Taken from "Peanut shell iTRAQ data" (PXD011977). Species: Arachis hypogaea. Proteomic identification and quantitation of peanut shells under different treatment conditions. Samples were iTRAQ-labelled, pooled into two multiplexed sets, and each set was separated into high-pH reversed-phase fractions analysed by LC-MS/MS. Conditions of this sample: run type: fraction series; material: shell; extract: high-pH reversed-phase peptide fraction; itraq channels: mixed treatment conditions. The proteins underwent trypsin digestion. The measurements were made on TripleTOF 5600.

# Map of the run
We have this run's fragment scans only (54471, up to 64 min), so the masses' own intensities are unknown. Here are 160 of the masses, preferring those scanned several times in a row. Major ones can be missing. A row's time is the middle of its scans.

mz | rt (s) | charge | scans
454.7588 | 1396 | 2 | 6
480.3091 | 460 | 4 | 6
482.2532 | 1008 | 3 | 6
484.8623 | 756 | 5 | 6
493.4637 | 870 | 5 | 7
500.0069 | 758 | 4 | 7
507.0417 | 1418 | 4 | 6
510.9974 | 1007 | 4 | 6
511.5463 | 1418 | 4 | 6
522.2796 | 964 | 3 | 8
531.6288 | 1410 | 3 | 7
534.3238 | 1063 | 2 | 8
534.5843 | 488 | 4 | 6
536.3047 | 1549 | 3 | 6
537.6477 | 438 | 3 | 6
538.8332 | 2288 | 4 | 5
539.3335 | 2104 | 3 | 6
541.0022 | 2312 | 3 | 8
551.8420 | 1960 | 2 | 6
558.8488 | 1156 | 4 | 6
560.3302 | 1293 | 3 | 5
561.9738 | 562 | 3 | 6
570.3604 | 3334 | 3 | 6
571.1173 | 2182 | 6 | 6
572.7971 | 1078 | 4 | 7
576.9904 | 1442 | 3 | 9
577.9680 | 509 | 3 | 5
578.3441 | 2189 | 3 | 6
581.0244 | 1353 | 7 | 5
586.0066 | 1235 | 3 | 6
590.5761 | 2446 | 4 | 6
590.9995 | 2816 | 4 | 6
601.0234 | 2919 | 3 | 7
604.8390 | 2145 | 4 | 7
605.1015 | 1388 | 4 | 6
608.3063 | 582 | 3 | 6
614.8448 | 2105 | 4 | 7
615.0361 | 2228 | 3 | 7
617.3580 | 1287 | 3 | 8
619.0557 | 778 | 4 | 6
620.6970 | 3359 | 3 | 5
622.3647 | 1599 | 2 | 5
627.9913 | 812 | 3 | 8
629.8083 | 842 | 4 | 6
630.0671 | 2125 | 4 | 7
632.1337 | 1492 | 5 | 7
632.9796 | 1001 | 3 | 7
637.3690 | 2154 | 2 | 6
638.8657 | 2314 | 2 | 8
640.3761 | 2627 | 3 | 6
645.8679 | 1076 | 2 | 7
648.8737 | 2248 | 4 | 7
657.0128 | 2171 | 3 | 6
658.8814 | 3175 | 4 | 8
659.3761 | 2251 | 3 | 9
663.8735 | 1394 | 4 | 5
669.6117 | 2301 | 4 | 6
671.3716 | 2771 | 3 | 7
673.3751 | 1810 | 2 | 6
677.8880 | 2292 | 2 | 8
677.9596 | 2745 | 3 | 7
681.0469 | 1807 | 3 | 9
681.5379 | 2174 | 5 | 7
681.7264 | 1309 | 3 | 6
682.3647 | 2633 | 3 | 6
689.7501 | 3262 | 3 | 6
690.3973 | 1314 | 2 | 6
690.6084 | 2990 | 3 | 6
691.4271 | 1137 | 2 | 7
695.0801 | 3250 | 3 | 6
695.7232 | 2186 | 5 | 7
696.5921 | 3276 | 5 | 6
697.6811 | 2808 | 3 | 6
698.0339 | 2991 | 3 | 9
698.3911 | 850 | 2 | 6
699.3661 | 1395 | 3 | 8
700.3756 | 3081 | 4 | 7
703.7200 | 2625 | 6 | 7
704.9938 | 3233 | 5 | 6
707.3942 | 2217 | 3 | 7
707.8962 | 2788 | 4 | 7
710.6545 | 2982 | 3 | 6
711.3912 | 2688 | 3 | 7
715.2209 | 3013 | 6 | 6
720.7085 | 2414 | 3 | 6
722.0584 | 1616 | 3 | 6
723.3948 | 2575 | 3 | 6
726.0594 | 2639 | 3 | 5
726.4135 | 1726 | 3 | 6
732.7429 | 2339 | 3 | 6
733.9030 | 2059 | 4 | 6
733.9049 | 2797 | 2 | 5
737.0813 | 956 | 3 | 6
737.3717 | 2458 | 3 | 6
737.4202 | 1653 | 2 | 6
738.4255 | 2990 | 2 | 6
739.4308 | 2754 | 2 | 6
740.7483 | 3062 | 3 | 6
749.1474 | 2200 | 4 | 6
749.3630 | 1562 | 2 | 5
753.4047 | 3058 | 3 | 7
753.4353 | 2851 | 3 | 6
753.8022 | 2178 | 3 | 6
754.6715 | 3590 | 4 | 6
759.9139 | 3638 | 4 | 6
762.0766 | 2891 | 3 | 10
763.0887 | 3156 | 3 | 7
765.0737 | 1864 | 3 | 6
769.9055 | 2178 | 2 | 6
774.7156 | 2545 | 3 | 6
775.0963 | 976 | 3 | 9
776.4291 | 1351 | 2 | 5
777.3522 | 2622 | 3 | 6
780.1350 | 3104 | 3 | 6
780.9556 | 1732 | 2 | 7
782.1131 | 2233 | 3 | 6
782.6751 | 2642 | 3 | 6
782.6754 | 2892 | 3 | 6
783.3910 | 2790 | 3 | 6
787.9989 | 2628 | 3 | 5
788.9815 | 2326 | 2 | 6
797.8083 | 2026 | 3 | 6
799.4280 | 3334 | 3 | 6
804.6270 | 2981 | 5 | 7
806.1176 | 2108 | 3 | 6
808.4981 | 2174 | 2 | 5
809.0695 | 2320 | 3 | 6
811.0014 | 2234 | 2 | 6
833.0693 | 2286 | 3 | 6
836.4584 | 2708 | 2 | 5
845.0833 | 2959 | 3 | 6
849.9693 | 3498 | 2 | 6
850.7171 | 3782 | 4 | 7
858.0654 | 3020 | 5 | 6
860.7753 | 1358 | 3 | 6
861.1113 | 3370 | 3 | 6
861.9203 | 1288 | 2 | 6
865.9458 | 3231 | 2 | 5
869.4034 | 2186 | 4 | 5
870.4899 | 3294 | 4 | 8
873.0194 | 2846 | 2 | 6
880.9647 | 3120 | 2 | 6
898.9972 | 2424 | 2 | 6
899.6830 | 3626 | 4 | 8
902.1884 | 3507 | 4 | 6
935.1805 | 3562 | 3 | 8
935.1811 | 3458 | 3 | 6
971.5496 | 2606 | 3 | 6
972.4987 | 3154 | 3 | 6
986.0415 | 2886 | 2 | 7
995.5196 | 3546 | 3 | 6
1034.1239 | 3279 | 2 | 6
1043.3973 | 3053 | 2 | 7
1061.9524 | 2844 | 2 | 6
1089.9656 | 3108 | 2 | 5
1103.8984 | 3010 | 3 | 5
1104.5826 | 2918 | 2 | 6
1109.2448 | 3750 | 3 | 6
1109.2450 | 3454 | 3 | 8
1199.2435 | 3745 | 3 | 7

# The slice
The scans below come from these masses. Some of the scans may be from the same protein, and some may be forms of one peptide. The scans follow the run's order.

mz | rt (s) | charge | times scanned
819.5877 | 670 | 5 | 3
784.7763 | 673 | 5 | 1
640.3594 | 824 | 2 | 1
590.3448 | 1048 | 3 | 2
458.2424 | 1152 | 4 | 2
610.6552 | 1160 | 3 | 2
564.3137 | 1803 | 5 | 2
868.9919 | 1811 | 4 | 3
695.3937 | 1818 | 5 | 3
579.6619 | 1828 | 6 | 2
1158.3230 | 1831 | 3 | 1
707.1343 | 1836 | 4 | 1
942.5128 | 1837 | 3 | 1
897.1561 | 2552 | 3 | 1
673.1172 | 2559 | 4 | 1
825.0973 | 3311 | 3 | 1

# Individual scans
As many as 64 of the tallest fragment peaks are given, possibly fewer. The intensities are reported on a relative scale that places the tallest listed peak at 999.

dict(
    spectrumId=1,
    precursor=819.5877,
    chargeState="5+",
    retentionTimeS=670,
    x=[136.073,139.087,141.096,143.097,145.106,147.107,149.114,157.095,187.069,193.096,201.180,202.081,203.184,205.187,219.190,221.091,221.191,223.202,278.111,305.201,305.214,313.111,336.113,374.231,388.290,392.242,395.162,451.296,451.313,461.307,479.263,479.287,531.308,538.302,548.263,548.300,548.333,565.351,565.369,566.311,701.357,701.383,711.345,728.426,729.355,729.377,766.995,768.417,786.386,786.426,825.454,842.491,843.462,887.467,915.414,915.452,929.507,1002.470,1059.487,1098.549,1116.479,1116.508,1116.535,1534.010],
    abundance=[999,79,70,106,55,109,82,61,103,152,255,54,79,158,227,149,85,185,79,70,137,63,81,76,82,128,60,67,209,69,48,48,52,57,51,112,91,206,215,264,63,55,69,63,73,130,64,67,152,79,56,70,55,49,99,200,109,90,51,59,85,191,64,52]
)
Peptide: [iTRAQ8plex]-SSSYGESGGYGDQGGYDK[iTRAQ8plex]PSGGGGYGESGGYNK[iTRAQ8plex], 90%
Source protein: Abscisic stress-ripening protein (Ahy_B09g099345, A0A444XUG3)
Ion assignments:
| m/z | ion |
|---|---|
| 566.31 | b3+ |
| 565.37 | y2+ |
| 451.31 | y1+ |
| 915.45 | b6+ |
| 1116.51 | b9+ |
| 786.39 | b5+ |
| 305.21 | tag ion |
| 729.38 | b4+ |
| 392.24 | b1+ |
| 548.30 | b3-H2O+ |
| 929.51 | y6+ |
| 548.33 | y2-NH3+ |
| 1002.47 | b7+ |
| 768.42 | y4-NH3+ |
| 728.43 | y3+ |
| 1098.55 | y8-NH3+ |
| 825.45 | y5-NH3+ |
| 701.38 | a4+ |
| 202.08 | int(SGG) |
| 1059.49 | b8+ |

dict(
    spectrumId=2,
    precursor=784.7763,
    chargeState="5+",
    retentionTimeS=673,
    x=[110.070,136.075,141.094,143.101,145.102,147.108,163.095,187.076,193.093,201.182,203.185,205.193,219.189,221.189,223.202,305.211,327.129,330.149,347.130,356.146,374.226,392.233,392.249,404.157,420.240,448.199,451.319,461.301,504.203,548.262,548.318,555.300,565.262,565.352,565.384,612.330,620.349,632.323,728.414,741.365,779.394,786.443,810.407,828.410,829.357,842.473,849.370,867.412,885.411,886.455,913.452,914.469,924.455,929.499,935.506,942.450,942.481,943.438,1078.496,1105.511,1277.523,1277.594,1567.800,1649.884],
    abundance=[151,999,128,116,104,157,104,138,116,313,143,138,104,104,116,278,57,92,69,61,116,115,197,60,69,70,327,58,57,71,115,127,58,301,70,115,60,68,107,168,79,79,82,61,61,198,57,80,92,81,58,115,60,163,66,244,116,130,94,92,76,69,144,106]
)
Against scan 1, this peptide measures about 174.06 Da lighter. The peaks in common include scan 1's b1+, y1+, y3+ and y6+. Moved by the same mass: that scan's b5+ to 612.33 (b3+ here), b7+ to 828.41 (b5+ here), b8+ to 885.41 (b6+ here), b9+ to 942.45 (b7+ here).
Peptide: [iTRAQ8plex]-SYGESGGYGDQGGYDK[iTRAQ8plex]PSGGGGYGESGGYNK[iTRAQ8plex], 90%
Source protein: Abscisic stress-ripening protein (Ahy_B09g099345, A0A444XUG3)
Ion assignments:
| m/z | ion |
|---|---|
| 136.08 | Y immonium |
| 451.32 | y1+ |
| 565.35 | y2+ |
| 305.21 | tag ion |
| 942.45 | b7+ |
| 842.47 | y5+ |
| 392.25 | b1+ |
| 741.37 | b4+ |
| 929.50 | y6+ |
| 555.30 | b2+ |
| 612.33 | b3+ |
| 728.41 | y3+ |
| 885.41 | b6+ |
| 1105.51 | b8+ |
| 810.41 | b5-H2O+ |
| 867.41 | b6-H2O+ |
| 828.41 | b5+ |

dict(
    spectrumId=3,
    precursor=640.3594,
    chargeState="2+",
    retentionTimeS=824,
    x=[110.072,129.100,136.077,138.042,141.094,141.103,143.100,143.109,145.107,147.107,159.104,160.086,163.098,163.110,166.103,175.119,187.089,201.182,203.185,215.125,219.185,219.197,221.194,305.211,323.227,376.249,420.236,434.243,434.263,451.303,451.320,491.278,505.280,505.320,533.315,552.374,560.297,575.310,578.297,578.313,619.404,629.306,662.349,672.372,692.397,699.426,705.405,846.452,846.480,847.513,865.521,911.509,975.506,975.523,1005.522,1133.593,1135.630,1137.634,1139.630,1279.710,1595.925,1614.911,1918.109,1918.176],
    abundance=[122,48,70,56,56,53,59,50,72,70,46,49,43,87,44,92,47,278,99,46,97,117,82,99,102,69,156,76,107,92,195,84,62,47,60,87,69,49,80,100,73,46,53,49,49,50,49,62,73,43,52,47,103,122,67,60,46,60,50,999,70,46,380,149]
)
Peptide: [iTRAQ8plex]-EAISAELSR, 45% or none of these, 55%
Source protein: SLH domain-containing protein (Ahy_A05g022182, A0A445CZW9), if the peptide is right
Ion assignments:
| m/z | ion |
|---|---|
| 1279.71 | precursor+ |
| 434.26 | b1+ |
| 305.21 | tag ion |
| 175.12 | y1+ |
| 846.48 | y8+ |
| 662.35 | y6+ |
| 575.31 | y5+ |
| 705.41 | b4+ |

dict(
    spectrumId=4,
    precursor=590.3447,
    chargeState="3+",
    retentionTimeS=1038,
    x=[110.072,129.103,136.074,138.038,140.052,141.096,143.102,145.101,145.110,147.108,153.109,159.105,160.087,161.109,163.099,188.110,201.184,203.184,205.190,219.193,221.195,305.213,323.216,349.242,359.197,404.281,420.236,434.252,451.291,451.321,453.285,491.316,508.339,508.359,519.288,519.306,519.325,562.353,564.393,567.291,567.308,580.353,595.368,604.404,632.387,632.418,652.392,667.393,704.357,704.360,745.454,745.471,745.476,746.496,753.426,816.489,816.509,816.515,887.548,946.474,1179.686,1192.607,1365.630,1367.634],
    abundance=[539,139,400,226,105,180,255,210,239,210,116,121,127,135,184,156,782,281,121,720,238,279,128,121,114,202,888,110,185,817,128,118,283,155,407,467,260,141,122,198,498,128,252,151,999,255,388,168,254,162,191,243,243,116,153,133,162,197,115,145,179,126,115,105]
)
Peptide: [iTRAQ8plex]-DVIIAAETGSGK[iTRAQ8plex], 99%
Source protein: RNA helicase (Ahy_B03g062690, A0A444ZV01)
Ion assignments:
| m/z | ion |
|---|---|
| 632.39 | b3+ |
| 420.24 | b1+ |
| 451.32 | y1+ |
| 519.31 | b2+ |
| 652.39 | y4+ |
| 508.34 | y2+ |
| 305.21 | tag ion |
| 595.37 | y3+ |
| 745.48 | b4+ |
| 816.52 | b5+ |
| 753.43 | y5+ |
| 604.40 | a3+ |
| 491.32 | a2+ |
| 887.55 | b6+ |

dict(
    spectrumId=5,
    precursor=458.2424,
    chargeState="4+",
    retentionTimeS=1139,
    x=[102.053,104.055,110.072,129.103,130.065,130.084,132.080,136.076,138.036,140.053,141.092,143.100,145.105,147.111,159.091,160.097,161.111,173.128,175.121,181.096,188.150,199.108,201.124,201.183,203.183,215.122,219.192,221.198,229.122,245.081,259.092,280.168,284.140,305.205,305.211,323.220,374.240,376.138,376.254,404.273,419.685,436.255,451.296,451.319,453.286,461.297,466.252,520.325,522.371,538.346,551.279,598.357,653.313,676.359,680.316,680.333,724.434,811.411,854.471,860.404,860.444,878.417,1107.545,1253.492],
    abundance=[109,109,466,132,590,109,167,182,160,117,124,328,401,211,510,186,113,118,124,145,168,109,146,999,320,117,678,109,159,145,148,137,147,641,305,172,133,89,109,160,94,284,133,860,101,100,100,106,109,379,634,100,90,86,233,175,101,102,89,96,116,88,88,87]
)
Peptide: [iTRAQ8plex]-MDEPTVEWSK[iTRAQ8plex], 99%
Source protein: Tr-type G domain-containing protein (Ahy_B05g075259, A0A444Z0T7)
Ion assignments:
| m/z | ion |
|---|---|
| 451.32 | y1+ |
| 551.28 | b2+ |
| 159.09 | W immonium |
| 538.35 | y2+ |
| 305.21 | tag ion |
| 436.26 | b1+ |
| 680.32 | b3+ |
| 104.06 | M immonium |
| 724.43 | y3+ |
| 860.40 | b5-H2O+ |
| 878.42 | b5+ |

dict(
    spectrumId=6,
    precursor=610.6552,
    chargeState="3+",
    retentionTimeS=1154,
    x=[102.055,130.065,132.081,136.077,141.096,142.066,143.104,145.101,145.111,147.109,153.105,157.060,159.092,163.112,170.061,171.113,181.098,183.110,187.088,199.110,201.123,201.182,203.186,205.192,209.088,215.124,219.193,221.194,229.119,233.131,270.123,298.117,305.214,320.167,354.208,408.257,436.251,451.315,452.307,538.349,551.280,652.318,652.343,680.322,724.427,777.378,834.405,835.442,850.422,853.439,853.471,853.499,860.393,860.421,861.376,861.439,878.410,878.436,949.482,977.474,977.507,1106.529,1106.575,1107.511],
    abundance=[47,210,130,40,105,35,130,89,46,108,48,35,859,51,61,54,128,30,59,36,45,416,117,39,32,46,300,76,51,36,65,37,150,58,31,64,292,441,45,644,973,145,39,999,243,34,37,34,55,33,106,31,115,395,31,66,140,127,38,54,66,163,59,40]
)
The same neutral mass as scan 5, at another charge and at about the same time. Recurring here: that scan's b1+, b2+, b3+, b5+, y1+, y2+ and y3+.
Peptide: [iTRAQ8plex]-MDEPTVEWSK[iTRAQ8plex], 99%
Source protein: Tr-type G domain-containing protein (Ahy_B05g075259, A0A444Z0T7)
Ion assignments:
| m/z | ion |
|---|---|
| 680.32 | b3+ |
| 551.28 | b2+ |
| 159.09 | W immonium |
| 538.35 | y2+ |
| 451.32 | y1+ |
| 860.42 | b5-H2O+ |
| 436.25 | b1+ |
| 724.43 | y3+ |
| 1106.53 | b7+ |
| 305.21 | tag ion |
| 652.32 | a3+ |
| 878.41 | b5+ |
| 853.47 | y4+ |
| 408.26 | a1+ |
| 850.42 | a5+ |
| 229.12 | int(VE) |
| 102.06 | E immonium |
| 201.12 | int(TV) |
| 777.38 | b4+ |
| 354.21 | y3-NH3++ |

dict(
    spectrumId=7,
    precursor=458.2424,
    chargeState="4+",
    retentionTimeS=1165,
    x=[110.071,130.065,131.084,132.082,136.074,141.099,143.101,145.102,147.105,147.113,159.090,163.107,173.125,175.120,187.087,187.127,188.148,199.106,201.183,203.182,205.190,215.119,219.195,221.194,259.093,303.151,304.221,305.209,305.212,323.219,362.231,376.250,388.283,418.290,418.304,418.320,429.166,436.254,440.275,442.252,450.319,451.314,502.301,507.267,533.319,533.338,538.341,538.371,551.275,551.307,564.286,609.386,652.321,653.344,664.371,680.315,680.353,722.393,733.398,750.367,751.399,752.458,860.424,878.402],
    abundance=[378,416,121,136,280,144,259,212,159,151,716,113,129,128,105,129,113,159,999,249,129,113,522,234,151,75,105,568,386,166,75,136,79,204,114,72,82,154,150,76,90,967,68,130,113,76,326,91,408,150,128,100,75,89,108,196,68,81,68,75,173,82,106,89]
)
Same precursor as scan 5 and at about the same time. The peaks in common include scan 5's b2+, b3+, y1+ and y2+.
Peptide: [iTRAQ8plex]-MDEPTVEWSK[iTRAQ8plex], 99%
Source protein: Tr-type G domain-containing protein (Ahy_B05g075259, A0A444Z0T7)
Ion assignments:
| m/z | ion |
|---|---|
| 451.31 | y1+ |
| 159.09 | W immonium |
| 305.21 | tag ion |
| 551.28 | b2+ |
| 538.34 | y2+ |
| 680.32 | b3+ |
| 652.32 | a3+ |

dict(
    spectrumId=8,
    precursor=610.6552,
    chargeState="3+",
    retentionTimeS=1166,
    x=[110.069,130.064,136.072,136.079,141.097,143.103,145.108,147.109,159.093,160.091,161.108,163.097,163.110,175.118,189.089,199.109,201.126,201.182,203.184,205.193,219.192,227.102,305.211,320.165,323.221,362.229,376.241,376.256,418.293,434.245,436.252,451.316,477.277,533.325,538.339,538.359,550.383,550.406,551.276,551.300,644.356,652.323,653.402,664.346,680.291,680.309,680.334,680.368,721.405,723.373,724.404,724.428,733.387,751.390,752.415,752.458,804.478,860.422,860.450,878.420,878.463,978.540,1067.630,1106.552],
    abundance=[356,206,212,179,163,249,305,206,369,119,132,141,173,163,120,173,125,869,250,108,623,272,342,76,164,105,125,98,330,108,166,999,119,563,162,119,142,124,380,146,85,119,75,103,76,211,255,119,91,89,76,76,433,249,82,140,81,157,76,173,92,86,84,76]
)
The same precursor as scan 6 and at about the same time. Recurring here: scan 6's b1+, b2+, b3+, b5+, b7+, y1+, y2+ and y3+.
Peptide: [iTRAQ8plex]-MDEPTVEWSK[iTRAQ8plex], 99%
Source protein: Tr-type G domain-containing protein (Ahy_B05g075259, A0A444Z0T7)
Ion assignments:
| m/z | ion |
|---|---|
| 451.32 | y1+ |
| 551.28 | b2+ |
| 159.09 | W immonium |
| 305.21 | tag ion |
| 680.33 | b3+ |
| 878.42 | b5+ |
| 436.25 | b1+ |
| 860.42 | b5-H2O+ |
| 538.36 | y2+ |
| 652.32 | a3+ |
| 724.43 | y3+ |
| 1106.55 | b7+ |

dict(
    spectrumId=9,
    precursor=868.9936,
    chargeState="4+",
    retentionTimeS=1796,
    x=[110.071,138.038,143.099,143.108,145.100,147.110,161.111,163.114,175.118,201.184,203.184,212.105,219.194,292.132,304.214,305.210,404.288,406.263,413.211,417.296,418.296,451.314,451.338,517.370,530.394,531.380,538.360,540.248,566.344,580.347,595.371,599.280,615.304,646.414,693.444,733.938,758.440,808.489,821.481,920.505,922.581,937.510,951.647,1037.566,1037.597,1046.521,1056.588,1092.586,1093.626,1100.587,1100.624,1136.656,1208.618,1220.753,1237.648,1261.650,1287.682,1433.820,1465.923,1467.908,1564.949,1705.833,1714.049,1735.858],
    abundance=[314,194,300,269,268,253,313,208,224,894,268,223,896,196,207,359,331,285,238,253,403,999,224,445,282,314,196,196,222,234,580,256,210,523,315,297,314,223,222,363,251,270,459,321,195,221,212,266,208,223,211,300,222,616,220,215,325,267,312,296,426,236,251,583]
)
Peptide: [iTRAQ8plex]-TLK[iTRAQ8plex]PGDVFVFPQGQLHYQ[Deamidated]VNSGK[iTRAQ8plex], 45% or [iTRAQ8plex]-TLK[iTRAQ8plex]PGDVFVFPQGQLHYQVN[Deamidated]SGK[iTRAQ8plex], 40%
The fragments leave the site open.
Source protein: Germin-like protein (Ahy_A09g045604, A0A445BMQ6)
Ion assignments for the leading candidate:
| m/z | ion |
|---|---|
| 451.31 | y1+ |
| 1220.75 | b6+ |
| 595.37 | y3+ |
| 951.65 | b3+ |
| 920.51 | y6-NH3+ |
| 305.21 | tag ion |
| 110.07 | H immonium |
| 733.94 | b8++ |
| 406.26 | b1+ |
| 937.51 | y6+ |
| 1100.59 | y7+ |
| 808.49 | y5+ |
| 1237.65 | y8+ |
| 1261.65 | y20++ |

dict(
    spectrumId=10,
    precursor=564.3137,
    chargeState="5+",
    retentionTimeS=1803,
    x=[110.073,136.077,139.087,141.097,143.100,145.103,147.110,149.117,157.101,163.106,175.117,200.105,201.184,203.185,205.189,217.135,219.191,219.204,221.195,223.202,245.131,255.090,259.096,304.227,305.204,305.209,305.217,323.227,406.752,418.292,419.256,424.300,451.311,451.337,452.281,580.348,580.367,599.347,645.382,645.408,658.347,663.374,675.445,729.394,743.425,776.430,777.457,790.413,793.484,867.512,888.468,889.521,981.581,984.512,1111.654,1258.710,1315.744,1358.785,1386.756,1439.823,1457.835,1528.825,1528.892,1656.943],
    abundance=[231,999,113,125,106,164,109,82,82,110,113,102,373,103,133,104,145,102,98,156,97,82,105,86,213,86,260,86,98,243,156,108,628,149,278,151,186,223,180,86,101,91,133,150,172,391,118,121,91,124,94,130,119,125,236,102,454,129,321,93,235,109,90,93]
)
Peptide: K[iTRAQ8plex]LEHLGEFGAAAAGAYALYEK[iTRAQ8plex], 85% or [iTRAQ8plex]-KLEHLGEFGAAAAGAYALYEK[iTRAQ8plex], 10%
The fragments leave the site open.
Source protein: Abscisic stress-ripening protein (Ahy_B09g099345, A0A444XUG3)
Ion assignments for the leading candidate:
| m/z | ion |
|---|---|
| 136.08 | Y immonium |
| 451.31 | y1+ |
| 1315.74 | b9+ |
| 1386.76 | b10+ |
| 1111.65 | b7+ |
| 110.07 | H immonium |
| 580.37 | y2+ |
| 743.43 | y3+ |
| 729.39 | b11++ |
| 675.45 | b3+ |
| 1358.79 | a10+ |
| 1528.83 | b12+ |
| 1258.71 | b8+ |
| 200.11 | int(GAA) |
| 406.75 | b4++ |
| 1439.82 | b11-H2O+ |

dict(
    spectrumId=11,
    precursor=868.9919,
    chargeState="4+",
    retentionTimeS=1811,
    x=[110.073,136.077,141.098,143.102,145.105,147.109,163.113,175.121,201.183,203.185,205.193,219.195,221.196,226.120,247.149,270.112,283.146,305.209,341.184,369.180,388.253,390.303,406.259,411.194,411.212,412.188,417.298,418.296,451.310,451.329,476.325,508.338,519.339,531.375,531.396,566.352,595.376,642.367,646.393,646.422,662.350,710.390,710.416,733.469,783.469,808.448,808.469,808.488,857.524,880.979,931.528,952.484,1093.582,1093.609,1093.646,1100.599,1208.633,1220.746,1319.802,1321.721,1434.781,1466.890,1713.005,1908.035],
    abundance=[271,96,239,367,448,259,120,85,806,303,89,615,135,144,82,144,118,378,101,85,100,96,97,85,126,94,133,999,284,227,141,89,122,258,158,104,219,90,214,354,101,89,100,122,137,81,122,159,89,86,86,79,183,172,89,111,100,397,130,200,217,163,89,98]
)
Peptide: [iTRAQ8plex]-TLK[iTRAQ8plex]PGDVFVFPQGQLHYQVN[Deamidated]SGK[iTRAQ8plex], 65% or [iTRAQ8plex]-TLK[iTRAQ8plex]PGDVFVFPQGQLHYQVNSGK[iTRAQ8plex] with an M+1 precursor, 15% or [iTRAQ8plex]-TLK[iTRAQ8plex]PGDVFVFPQGQLHYQ[Deamidated]VNSGK[iTRAQ8plex], 15%
Source protein: Germin-like protein (Ahy_A09g045604, A0A445BMQ6)
Ion assignments for the leading candidate:
| m/z | ion |
|---|---|
| 1220.75 | b6+ |
| 305.21 | tag ion |
| 451.31 | y1+ |
| 110.07 | H immonium |
| 595.38 | y3+ |
| 1466.89 | b8+ |
| 476.33 | b3++ |
| 783.47 | b9++ |
| 1319.80 | b7+ |
| 519.34 | b2+ |
| 1100.60 | y7+ |
| 406.26 | b1+ |
| 136.08 | Y immonium |
| 508.34 | y2+ |
| 1713.01 | b10+ |
| 710.39 | y4+ |
| 880.98 | y13++ |

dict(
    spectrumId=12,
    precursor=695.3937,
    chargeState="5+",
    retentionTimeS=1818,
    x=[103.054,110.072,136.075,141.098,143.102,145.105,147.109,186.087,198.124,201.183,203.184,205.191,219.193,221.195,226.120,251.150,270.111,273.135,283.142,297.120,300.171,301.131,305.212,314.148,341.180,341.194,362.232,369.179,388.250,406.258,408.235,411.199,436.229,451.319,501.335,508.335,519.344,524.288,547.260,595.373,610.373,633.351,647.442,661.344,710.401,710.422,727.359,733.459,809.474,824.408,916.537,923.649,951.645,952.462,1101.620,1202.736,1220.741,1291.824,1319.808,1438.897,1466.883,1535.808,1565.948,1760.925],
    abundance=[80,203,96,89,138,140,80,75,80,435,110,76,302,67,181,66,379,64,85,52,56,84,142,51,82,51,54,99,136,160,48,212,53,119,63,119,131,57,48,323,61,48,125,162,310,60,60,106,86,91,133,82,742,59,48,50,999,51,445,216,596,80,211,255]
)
Peptide: [iTRAQ8plex]-TLK[iTRAQ8plex]PGDVFVFPQGQLHYQVN[Deamidated]SGK[iTRAQ8plex], 99%
Source protein: Germin-like protein (Ahy_A09g045604, A0A445BMQ6)
Ion assignments:
| m/z | ion |
|---|---|
| 1220.74 | b6+ |
| 951.65 | b3+ |
| 1466.88 | b8+ |
| 1319.81 | b7+ |
| 270.11 | int(PGD) |
| 595.37 | y3+ |
| 710.40 | y4+ |
| 1760.93 | y13+ |
| 1438.90 | a8+ |
| 411.20 | int(PQGQ) |
| 1565.95 | b9+ |
| 110.07 | H immonium |
| 226.12 | int(PQ) |
| 661.34 | int(PQGQLH) |
| 406.26 | b1+ |
| 305.21 | tag ion |
| 519.34 | b2+ |
| 508.34 | y2+ |
| 451.32 | y1+ |
| 369.18 | int(PGDV) |
| 136.08 | Y immonium |
| 809.47 | y5+ |
| 283.14 | int(PQG) |
| 301.13 | int(HY) |
| 923.65 | a3+ |
| 198.12 | int(PQ-CO) |
| 1535.81 | y11+ |
| 186.09 | int(QG) |
| 251.15 | int(LH) |
| 273.14 | int(HY-CO) |
| 501.34 | b2-H2O+ |
| 436.23 | int(GQLH) |
| 1291.82 | a7+ |
| 314.15 | int(QGQ) |
| 1202.74 | b6-H2O+ |

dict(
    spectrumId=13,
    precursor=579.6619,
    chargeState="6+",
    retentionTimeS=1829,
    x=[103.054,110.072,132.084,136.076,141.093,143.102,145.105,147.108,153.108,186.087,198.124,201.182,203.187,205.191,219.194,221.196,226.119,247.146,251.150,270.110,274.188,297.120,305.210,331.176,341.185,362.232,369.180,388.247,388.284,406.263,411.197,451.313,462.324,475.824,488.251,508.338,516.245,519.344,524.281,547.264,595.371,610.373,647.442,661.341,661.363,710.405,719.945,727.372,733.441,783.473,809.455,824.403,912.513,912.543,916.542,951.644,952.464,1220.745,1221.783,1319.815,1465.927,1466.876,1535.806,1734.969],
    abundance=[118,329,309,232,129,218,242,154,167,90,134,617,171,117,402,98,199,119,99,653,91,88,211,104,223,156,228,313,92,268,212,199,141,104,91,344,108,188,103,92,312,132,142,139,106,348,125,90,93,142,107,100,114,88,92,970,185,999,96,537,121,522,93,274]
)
The same neutral mass as scan 12, in a different charge state and at about the same time. Shared peaks include that scan's b7+, b8+, y1+, y2+, y3+, y4+, y5+ and y11+.
Peptide: [iTRAQ8plex]-TLK[iTRAQ8plex]PGDVFVFPQGQLHYQVN[Deamidated]SGK[iTRAQ8plex], 98%
Source protein: Germin-like protein (Ahy_A09g045604, A0A445BMQ6)
Ion assignments:
| m/z | ion |
|---|---|
| 1220.75 | b6+ |
| 951.64 | b3+ |
| 270.11 | int(PGD) |
| 1319.82 | b7+ |
| 1466.88 | b8+ |
| 710.41 | y4+ |
| 508.34 | y2+ |
| 110.07 | H immonium |
| 595.37 | y3+ |
| 406.26 | b1+ |
| 136.08 | Y immonium |
| 369.18 | int(PGDV) |
| 411.20 | int(PQGQ) |
| 305.21 | tag ion |
| 226.12 | int(PQ) |
| 451.31 | y1+ |
| 519.34 | b2+ |
| 783.47 | b9++ |
| 661.34 | int(PQGQLH) |
| 198.12 | int(PQ-CO) |
| 247.15 | int(VF) |
| 516.25 | int(PGDVF) |
| 809.46 | y5+ |
| 524.28 | int(PQGQL) |
| 251.15 | int(LH) |
| 1535.81 | y11+ |
| 186.09 | int(QG) |

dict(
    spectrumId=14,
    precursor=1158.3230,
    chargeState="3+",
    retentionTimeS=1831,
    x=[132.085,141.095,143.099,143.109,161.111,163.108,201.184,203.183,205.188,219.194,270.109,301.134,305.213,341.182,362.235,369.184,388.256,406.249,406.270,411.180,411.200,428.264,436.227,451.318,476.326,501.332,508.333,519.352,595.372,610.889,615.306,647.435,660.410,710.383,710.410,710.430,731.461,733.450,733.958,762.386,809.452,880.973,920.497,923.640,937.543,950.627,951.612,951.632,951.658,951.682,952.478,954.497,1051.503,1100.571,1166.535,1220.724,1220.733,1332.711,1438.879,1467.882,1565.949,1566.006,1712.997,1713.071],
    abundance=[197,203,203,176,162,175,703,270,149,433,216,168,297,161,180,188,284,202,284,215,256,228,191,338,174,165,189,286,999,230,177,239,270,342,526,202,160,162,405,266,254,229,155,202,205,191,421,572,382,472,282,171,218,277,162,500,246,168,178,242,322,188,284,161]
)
Same neutral mass as scan 12, at another charge and at about the same time. Recurring here: that scan's b2+, b3+, b6+, b9+, y1+, y2+, y3+ and y4+.
Peptide: [iTRAQ8plex]-TLK[iTRAQ8plex]PGDVFVFPQGQLHYQVN[Deamidated]SGK[iTRAQ8plex], 99%
Source protein: Germin-like protein (Ahy_A09g045604, A0A445BMQ6)
Ion assignments:
| m/z | ion |
|---|---|
| 595.37 | y3+ |
| 951.63 | b3+ |
| 710.41 | y4+ |
| 733.96 | b8++ |
| 451.32 | y1+ |
| 1565.95 | b9+ |
| 305.21 | tag ion |
| 519.35 | b2+ |
| 1713.00 | b10+ |
| 1100.57 | y7+ |
| 660.41 | b7++ |
| 411.20 | int(PQGQ) |
| 809.45 | y5+ |
| 1220.73 | b6+ |
| 880.97 | y13++ |
| 270.11 | int(PGD) |
| 937.54 | y6+ |
| 923.64 | a3+ |
| 436.23 | int(GQLH) |
| 508.33 | y2+ |
| 476.33 | b3++ |
| 954.50 | y14++ |
| 1332.71 | y9-H2O+ |
| 501.33 | b2-H2O+ |
| 920.50 | y6-NH3+ |

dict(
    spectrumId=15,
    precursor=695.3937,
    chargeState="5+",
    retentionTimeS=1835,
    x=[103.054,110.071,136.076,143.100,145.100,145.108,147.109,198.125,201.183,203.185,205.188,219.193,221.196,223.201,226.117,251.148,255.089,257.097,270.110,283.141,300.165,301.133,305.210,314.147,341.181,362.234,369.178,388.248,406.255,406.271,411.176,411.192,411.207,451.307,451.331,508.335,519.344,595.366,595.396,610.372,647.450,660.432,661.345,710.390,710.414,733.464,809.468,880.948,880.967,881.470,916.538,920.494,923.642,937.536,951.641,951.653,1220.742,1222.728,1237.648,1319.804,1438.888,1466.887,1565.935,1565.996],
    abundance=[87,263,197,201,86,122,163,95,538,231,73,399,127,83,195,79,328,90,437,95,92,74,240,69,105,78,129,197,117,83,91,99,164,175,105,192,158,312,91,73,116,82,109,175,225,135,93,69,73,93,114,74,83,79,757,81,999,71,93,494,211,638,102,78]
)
The same precursor as scan 12 and at about the same time. Shared peaks include that scan's b6+, b7+, b8+, b9+, y2+, y3+, y4+ and y5+.
Peptide: [iTRAQ8plex]-TLK[iTRAQ8plex]PGDVFVFPQGQLHYQVN[Deamidated]SGK[iTRAQ8plex], 99%
Source protein: Germin-like protein (Ahy_A09g045604, A0A445BMQ6)
Ion assignments:
| m/z | ion |
|---|---|
| 1220.74 | b6+ |
| 951.64 | b3+ |
| 1466.89 | b8+ |
| 1319.80 | b7+ |
| 270.11 | int(PGD) |
| 595.37 | y3+ |
| 110.07 | H immonium |
| 305.21 | tag ion |
| 1438.89 | a8+ |
| 136.08 | Y immonium |
| 226.12 | int(PQ) |
| 508.34 | y2+ |
| 710.39 | y4+ |
| 519.34 | b2+ |
| 369.18 | int(PGDV) |
| 406.26 | b1+ |
| 1565.94 | b9+ |
| 283.14 | int(PQG) |
| 809.47 | y5+ |
| 881.47 | y13++ M+1 |
| 1237.65 | y8+ |
| 923.64 | a3+ |
| 251.15 | int(LH) |
| 937.54 | y6+ |
| 920.49 | y6-NH3+ |
| 880.97 | y13++ |
| 314.15 | int(QGQ) |

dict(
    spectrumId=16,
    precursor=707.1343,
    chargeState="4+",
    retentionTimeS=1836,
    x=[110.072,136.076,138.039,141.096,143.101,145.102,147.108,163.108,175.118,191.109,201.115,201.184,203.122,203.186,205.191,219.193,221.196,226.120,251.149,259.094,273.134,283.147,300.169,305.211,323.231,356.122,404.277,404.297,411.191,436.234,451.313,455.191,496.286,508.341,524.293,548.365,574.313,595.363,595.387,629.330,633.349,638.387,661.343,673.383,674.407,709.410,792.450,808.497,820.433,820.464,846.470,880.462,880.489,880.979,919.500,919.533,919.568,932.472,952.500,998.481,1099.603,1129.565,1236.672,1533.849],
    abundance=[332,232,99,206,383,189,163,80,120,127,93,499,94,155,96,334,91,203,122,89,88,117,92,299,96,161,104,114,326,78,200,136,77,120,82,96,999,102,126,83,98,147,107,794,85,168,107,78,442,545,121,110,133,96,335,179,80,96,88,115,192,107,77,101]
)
Relative to scan 13, the neutral mass is about 647.42 Da lighter. The peaks in common include scan 13's y1+, y2+ and y3+.
Peptide: [iTRAQ8plex]-PGDVFVFPQGQLHYQVNSGK[iTRAQ8plex], 99%
Source protein: Germin-like protein (Ahy_A09g045604, A0A445BMQ6)
Ion assignments:
| m/z | ion |
|---|---|
| 574.31 | b3+ |
| 673.38 | b4+ |
| 820.46 | b5+ |
| 919.50 | y6-NH3+ |
| 110.07 | H immonium |
| 305.21 | tag ion |
| 136.08 | Y immonium |
| 451.31 | y1+ |
| 1099.60 | y7+ |
| 919.53 | b6+ |
| 709.41 | y4+ |
| 508.34 | y2+ |
| 880.46 | y13++ |
| 661.34 | int(PQGQLH) |
| 792.45 | a5+ |
| 595.36 | y3+ |
| 436.23 | int(GQLH) |
| 808.50 | y5+ |
| 1236.67 | y8+ |

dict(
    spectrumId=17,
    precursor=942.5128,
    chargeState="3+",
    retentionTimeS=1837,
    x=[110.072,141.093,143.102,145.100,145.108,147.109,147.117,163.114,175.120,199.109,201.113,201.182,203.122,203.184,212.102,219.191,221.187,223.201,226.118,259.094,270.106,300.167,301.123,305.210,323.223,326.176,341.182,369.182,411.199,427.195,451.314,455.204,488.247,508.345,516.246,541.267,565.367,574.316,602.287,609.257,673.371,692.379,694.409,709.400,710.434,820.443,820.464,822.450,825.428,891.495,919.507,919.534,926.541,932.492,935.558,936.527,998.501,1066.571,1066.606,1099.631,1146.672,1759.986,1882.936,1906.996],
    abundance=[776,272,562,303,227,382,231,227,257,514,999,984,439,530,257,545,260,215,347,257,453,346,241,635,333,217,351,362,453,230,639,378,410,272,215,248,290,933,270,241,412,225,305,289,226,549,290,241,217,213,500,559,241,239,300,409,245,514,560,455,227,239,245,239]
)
Same neutral mass as scan 16, in a different charge state and at about the same time. Recurring here: that scan's b3+, b4+, y1+, y2+ and y4+.
Peptide: [iTRAQ8plex]-PGDVFVFPQGQLHYQVNSGK[iTRAQ8plex], 90%
Source protein: Germin-like protein (Ahy_A09g045604, A0A445BMQ6)
Ion assignments:
| m/z | ion |
|---|---|
| 574.32 | b3+ |
| 110.07 | H immonium |
| 451.31 | y1+ |
| 305.21 | tag ion |
| 820.44 | b5+ |
| 1066.57 | b7+ |
| 919.51 | b6+ |
| 673.37 | b4+ |
| 936.53 | y6+ |
| 709.40 | y4+ |
| 508.35 | y2+ |
| 1907.00 | y14+ |
| 692.38 | y4-NH3+ |

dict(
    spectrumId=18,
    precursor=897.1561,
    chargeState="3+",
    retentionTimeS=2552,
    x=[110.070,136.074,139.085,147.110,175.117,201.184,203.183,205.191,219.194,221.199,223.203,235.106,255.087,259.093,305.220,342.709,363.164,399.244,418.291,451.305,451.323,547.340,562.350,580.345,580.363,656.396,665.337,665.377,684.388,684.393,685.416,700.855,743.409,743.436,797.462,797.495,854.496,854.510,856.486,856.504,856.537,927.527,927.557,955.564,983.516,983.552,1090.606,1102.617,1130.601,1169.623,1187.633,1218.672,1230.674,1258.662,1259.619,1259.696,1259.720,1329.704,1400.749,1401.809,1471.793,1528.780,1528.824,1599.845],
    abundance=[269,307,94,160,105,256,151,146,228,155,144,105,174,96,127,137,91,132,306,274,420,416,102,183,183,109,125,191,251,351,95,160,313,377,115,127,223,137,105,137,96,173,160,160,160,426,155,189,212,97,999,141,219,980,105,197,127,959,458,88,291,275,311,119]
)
Against scan 10, this peptide measures about 128.09 Da lighter. Shared peaks include scan 10's y1+, y2+ and y3+. Moved by the same mass, divided by the ion's charge: scan 10's b4++ to 342.71 (b3++ here), b7+ to 983.55 (b6+ here), b8+ to 1130.60 (b7+ here), b9+ to 1187.63 (b8+ here), b10+ to 1258.66 (b9+ here).
Peptide: [iTRAQ8plex]-LEHLGEFGAAAAGAYALYEK[iTRAQ8plex], 99%
Source protein: Abscisic stress-ripening protein (Ahy_B09g099345, A0A444XUG3)
Ion assignments:
| m/z | ion |
|---|---|
| 1187.63 | b8+ |
| 1258.66 | b9+ |
| 1329.70 | b10+ |
| 1400.75 | b11+ |
| 983.55 | b6+ |
| 451.32 | y1+ |
| 547.34 | b2+ |
| 743.44 | y3+ |
| 684.39 | b3+ |
| 743.41 | y12-NH3++ |
| 1528.82 | b13+ |
| 136.07 | Y immonium |
| 418.29 | b1+ |
| 1471.79 | b12+ |
| 110.07 | H immonium |
| 1230.67 | a9+ |
| 1130.60 | b7+ |
| 1102.62 | a7+ |
| 580.36 | y2+ |
| 927.56 | y5+ |
| 1090.61 | y6+ |
| 1218.67 | y8+ |
| 854.51 | b5+ |
| 342.71 | b3++ |
| 856.50 | y4+ |
| 399.24 | b4++ |
| 797.50 | b4+ |
| 1599.85 | b14+ |
| 656.40 | a3+ |
| 235.11 | int(AY) |
| 562.35 | y2-H2O+ |
| 1169.62 | b8-H2O+ |

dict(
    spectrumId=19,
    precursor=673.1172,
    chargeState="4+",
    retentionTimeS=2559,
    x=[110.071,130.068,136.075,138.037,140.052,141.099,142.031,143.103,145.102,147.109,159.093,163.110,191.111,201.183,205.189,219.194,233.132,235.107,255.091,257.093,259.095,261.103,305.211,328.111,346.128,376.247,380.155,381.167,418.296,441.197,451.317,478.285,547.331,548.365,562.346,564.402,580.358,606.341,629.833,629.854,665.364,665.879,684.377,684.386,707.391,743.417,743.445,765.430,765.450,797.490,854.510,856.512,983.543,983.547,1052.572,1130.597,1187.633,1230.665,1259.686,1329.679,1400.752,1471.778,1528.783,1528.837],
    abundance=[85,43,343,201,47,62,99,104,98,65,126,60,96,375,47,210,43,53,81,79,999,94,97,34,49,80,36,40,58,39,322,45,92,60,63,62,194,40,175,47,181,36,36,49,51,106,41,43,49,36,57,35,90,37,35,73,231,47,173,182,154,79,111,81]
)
Same neutral mass as scan 18, in a different charge state and at about the same time. Shared peaks include scan 18's b6+, b7+, b8+, b11+, b12+, y1+, y2+ and y4+.
Peptide: [iTRAQ8plex]-LEHLGEFGAAAAGAYALYEK[iTRAQ8plex], 99%
Source protein: Abscisic stress-ripening protein (Ahy_B09g099345, A0A444XUG3)
Ion assignments:
| m/z | ion |
|---|---|
| 136.08 | Y immonium |
| 451.32 | y1+ |
| 1187.63 | b8+ |
| 580.36 | y2+ |
| 665.36 | b10++ |
| 629.83 | b9++ |
| 1400.75 | b11+ |
| 1528.78 | b13+ |
| 743.42 | y3+ |
| 305.21 | tag ion |
| 547.33 | b2+ |
| 110.07 | H immonium |
| 1471.78 | b12+ |
| 1130.60 | b7+ |
| 562.35 | y2-H2O+ |
| 418.30 | b1+ |
| 854.51 | b5+ |
| 707.39 | y11-H2O++ |
| 684.39 | b3+ |
| 983.55 | b6+ |
| 797.49 | b4+ |
| 856.51 | y4+ |

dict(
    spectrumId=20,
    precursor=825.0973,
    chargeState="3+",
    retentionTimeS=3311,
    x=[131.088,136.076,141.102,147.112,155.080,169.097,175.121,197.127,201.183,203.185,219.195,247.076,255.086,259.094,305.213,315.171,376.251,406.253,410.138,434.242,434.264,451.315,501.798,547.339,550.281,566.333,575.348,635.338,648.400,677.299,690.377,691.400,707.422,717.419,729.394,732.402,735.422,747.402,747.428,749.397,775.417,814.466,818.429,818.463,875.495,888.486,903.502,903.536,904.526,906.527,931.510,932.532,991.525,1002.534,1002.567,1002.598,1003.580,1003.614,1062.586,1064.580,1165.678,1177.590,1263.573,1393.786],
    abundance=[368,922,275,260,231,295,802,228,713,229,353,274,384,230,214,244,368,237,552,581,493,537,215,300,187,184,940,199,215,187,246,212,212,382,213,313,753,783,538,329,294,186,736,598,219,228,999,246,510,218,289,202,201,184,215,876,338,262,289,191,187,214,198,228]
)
Peptide: [iTRAQ8plex]-EITSPAVYMDMLAGDSSILR, 99%
Source protein: SLH domain-containing protein (Ahy_A05g022182, A0A445CZW9)
Ion assignments:
| m/z | ion |
|---|---|
| 903.50 | b6+ |
| 575.35 | y5+ |
| 136.08 | Y immonium |
| 175.12 | y1+ |
| 747.40 | y7+ |
| 735.42 | b4+ |
| 818.43 | y8+ |
| 410.14 | int(YMD) |
| 717.42 | b4-H2O+ |
| 547.34 | b2+ |
| 931.51 | y9+ |
| 690.38 | y6+ |
| 406.25 | a1+ |
| 1002.57 | b7+ |
| 305.21 | tag ion |
| 1177.59 | y11+ |
| 729.39 | y7-H2O+ |
| 707.42 | a4+ |
| 677.30 | int(PAVYMD) |
| 814.47 | b5-H2O+ |

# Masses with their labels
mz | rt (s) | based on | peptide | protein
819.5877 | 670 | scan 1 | [iTRAQ8plex]-SSSYGESGGYGDQGGYDK[iTRAQ8plex]PSGGGGYGESGGYNK[iTRAQ8plex] | Abscisic stress-ripening protein (A0A444XUG3)
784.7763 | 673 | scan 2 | [iTRAQ8plex]-SYGESGGYGDQGGYDK[iTRAQ8plex]PSGGGGYGESGGYNK[iTRAQ8plex] | Abscisic stress-ripening protein (A0A444XUG3)
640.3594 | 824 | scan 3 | [iTRAQ8plex]-EAISAELSR (only a guess) | SLH domain-containing protein (A0A445CZW9), if the peptide is right
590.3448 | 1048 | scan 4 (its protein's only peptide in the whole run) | [iTRAQ8plex]-DVIIAAETGSGK[iTRAQ8plex] | RNA helicase (A0A444ZV01) (rests on one peptide)
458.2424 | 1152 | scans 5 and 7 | [iTRAQ8plex]-MDEPTVEWSK[iTRAQ8plex] | Tr-type G domain-containing protein (A0A444Z0T7)
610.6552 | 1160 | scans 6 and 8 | [iTRAQ8plex]-MDEPTVEWSK[iTRAQ8plex] | Tr-type G domain-containing protein (A0A444Z0T7)
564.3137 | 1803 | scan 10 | K[iTRAQ8plex]LEHLGEFGAAAAGAYALYEK[iTRAQ8plex] (site uncertain) | Abscisic stress-ripening protein (A0A444XUG3)
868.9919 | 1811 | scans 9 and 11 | [iTRAQ8plex]-TLK[iTRAQ8plex]PGDVFVFPQGQLHYQVN[Deamidated]SGK[iTRAQ8plex] (modification uncertain) | Germin-like protein (A0A445BMQ6)
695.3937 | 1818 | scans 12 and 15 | [iTRAQ8plex]-TLK[iTRAQ8plex]PGDVFVFPQGQLHYQVN[Deamidated]SGK[iTRAQ8plex] | Germin-like protein (A0A445BMQ6)
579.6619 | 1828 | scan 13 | [iTRAQ8plex]-TLK[iTRAQ8plex]PGDVFVFPQGQLHYQVN[Deamidated]SGK[iTRAQ8plex] | Germin-like protein (A0A445BMQ6)
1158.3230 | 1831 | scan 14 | [iTRAQ8plex]-TLK[iTRAQ8plex]PGDVFVFPQGQLHYQVN[Deamidated]SGK[iTRAQ8plex] | Germin-like protein (A0A445BMQ6)
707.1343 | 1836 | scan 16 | [iTRAQ8plex]-PGDVFVFPQGQLHYQVNSGK[iTRAQ8plex] | Germin-like protein (A0A445BMQ6)
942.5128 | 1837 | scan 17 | [iTRAQ8plex]-PGDVFVFPQGQLHYQVNSGK[iTRAQ8plex] | Germin-like protein (A0A445BMQ6)
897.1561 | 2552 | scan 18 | [iTRAQ8plex]-LEHLGEFGAAAAGAYALYEK[iTRAQ8plex] | Abscisic stress-ripening protein (A0A444XUG3)
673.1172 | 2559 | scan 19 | [iTRAQ8plex]-LEHLGEFGAAAAGAYALYEK[iTRAQ8plex] | Abscisic stress-ripening protein (A0A444XUG3)
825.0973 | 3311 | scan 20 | [iTRAQ8plex]-EITSPAVYMDMLAGDSSILR | SLH domain-containing protein (A0A445CZW9)

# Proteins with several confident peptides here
- Scans 1, 2, 10, 18 and 19: 4 peptides of Abscisic stress-ripening protein (Ahy_B09g099345, A0A444XUG3). These scans cover residues 72-104 and 145-165 of its 223 residues.
- Scans 9, 11, 12, 13, 14, 15, 16 and 17: 2 peptides of Germin-like protein (Ahy_A09g045604, A0A445BMQ6). These scans cover residues 137-159 of its 221 residues.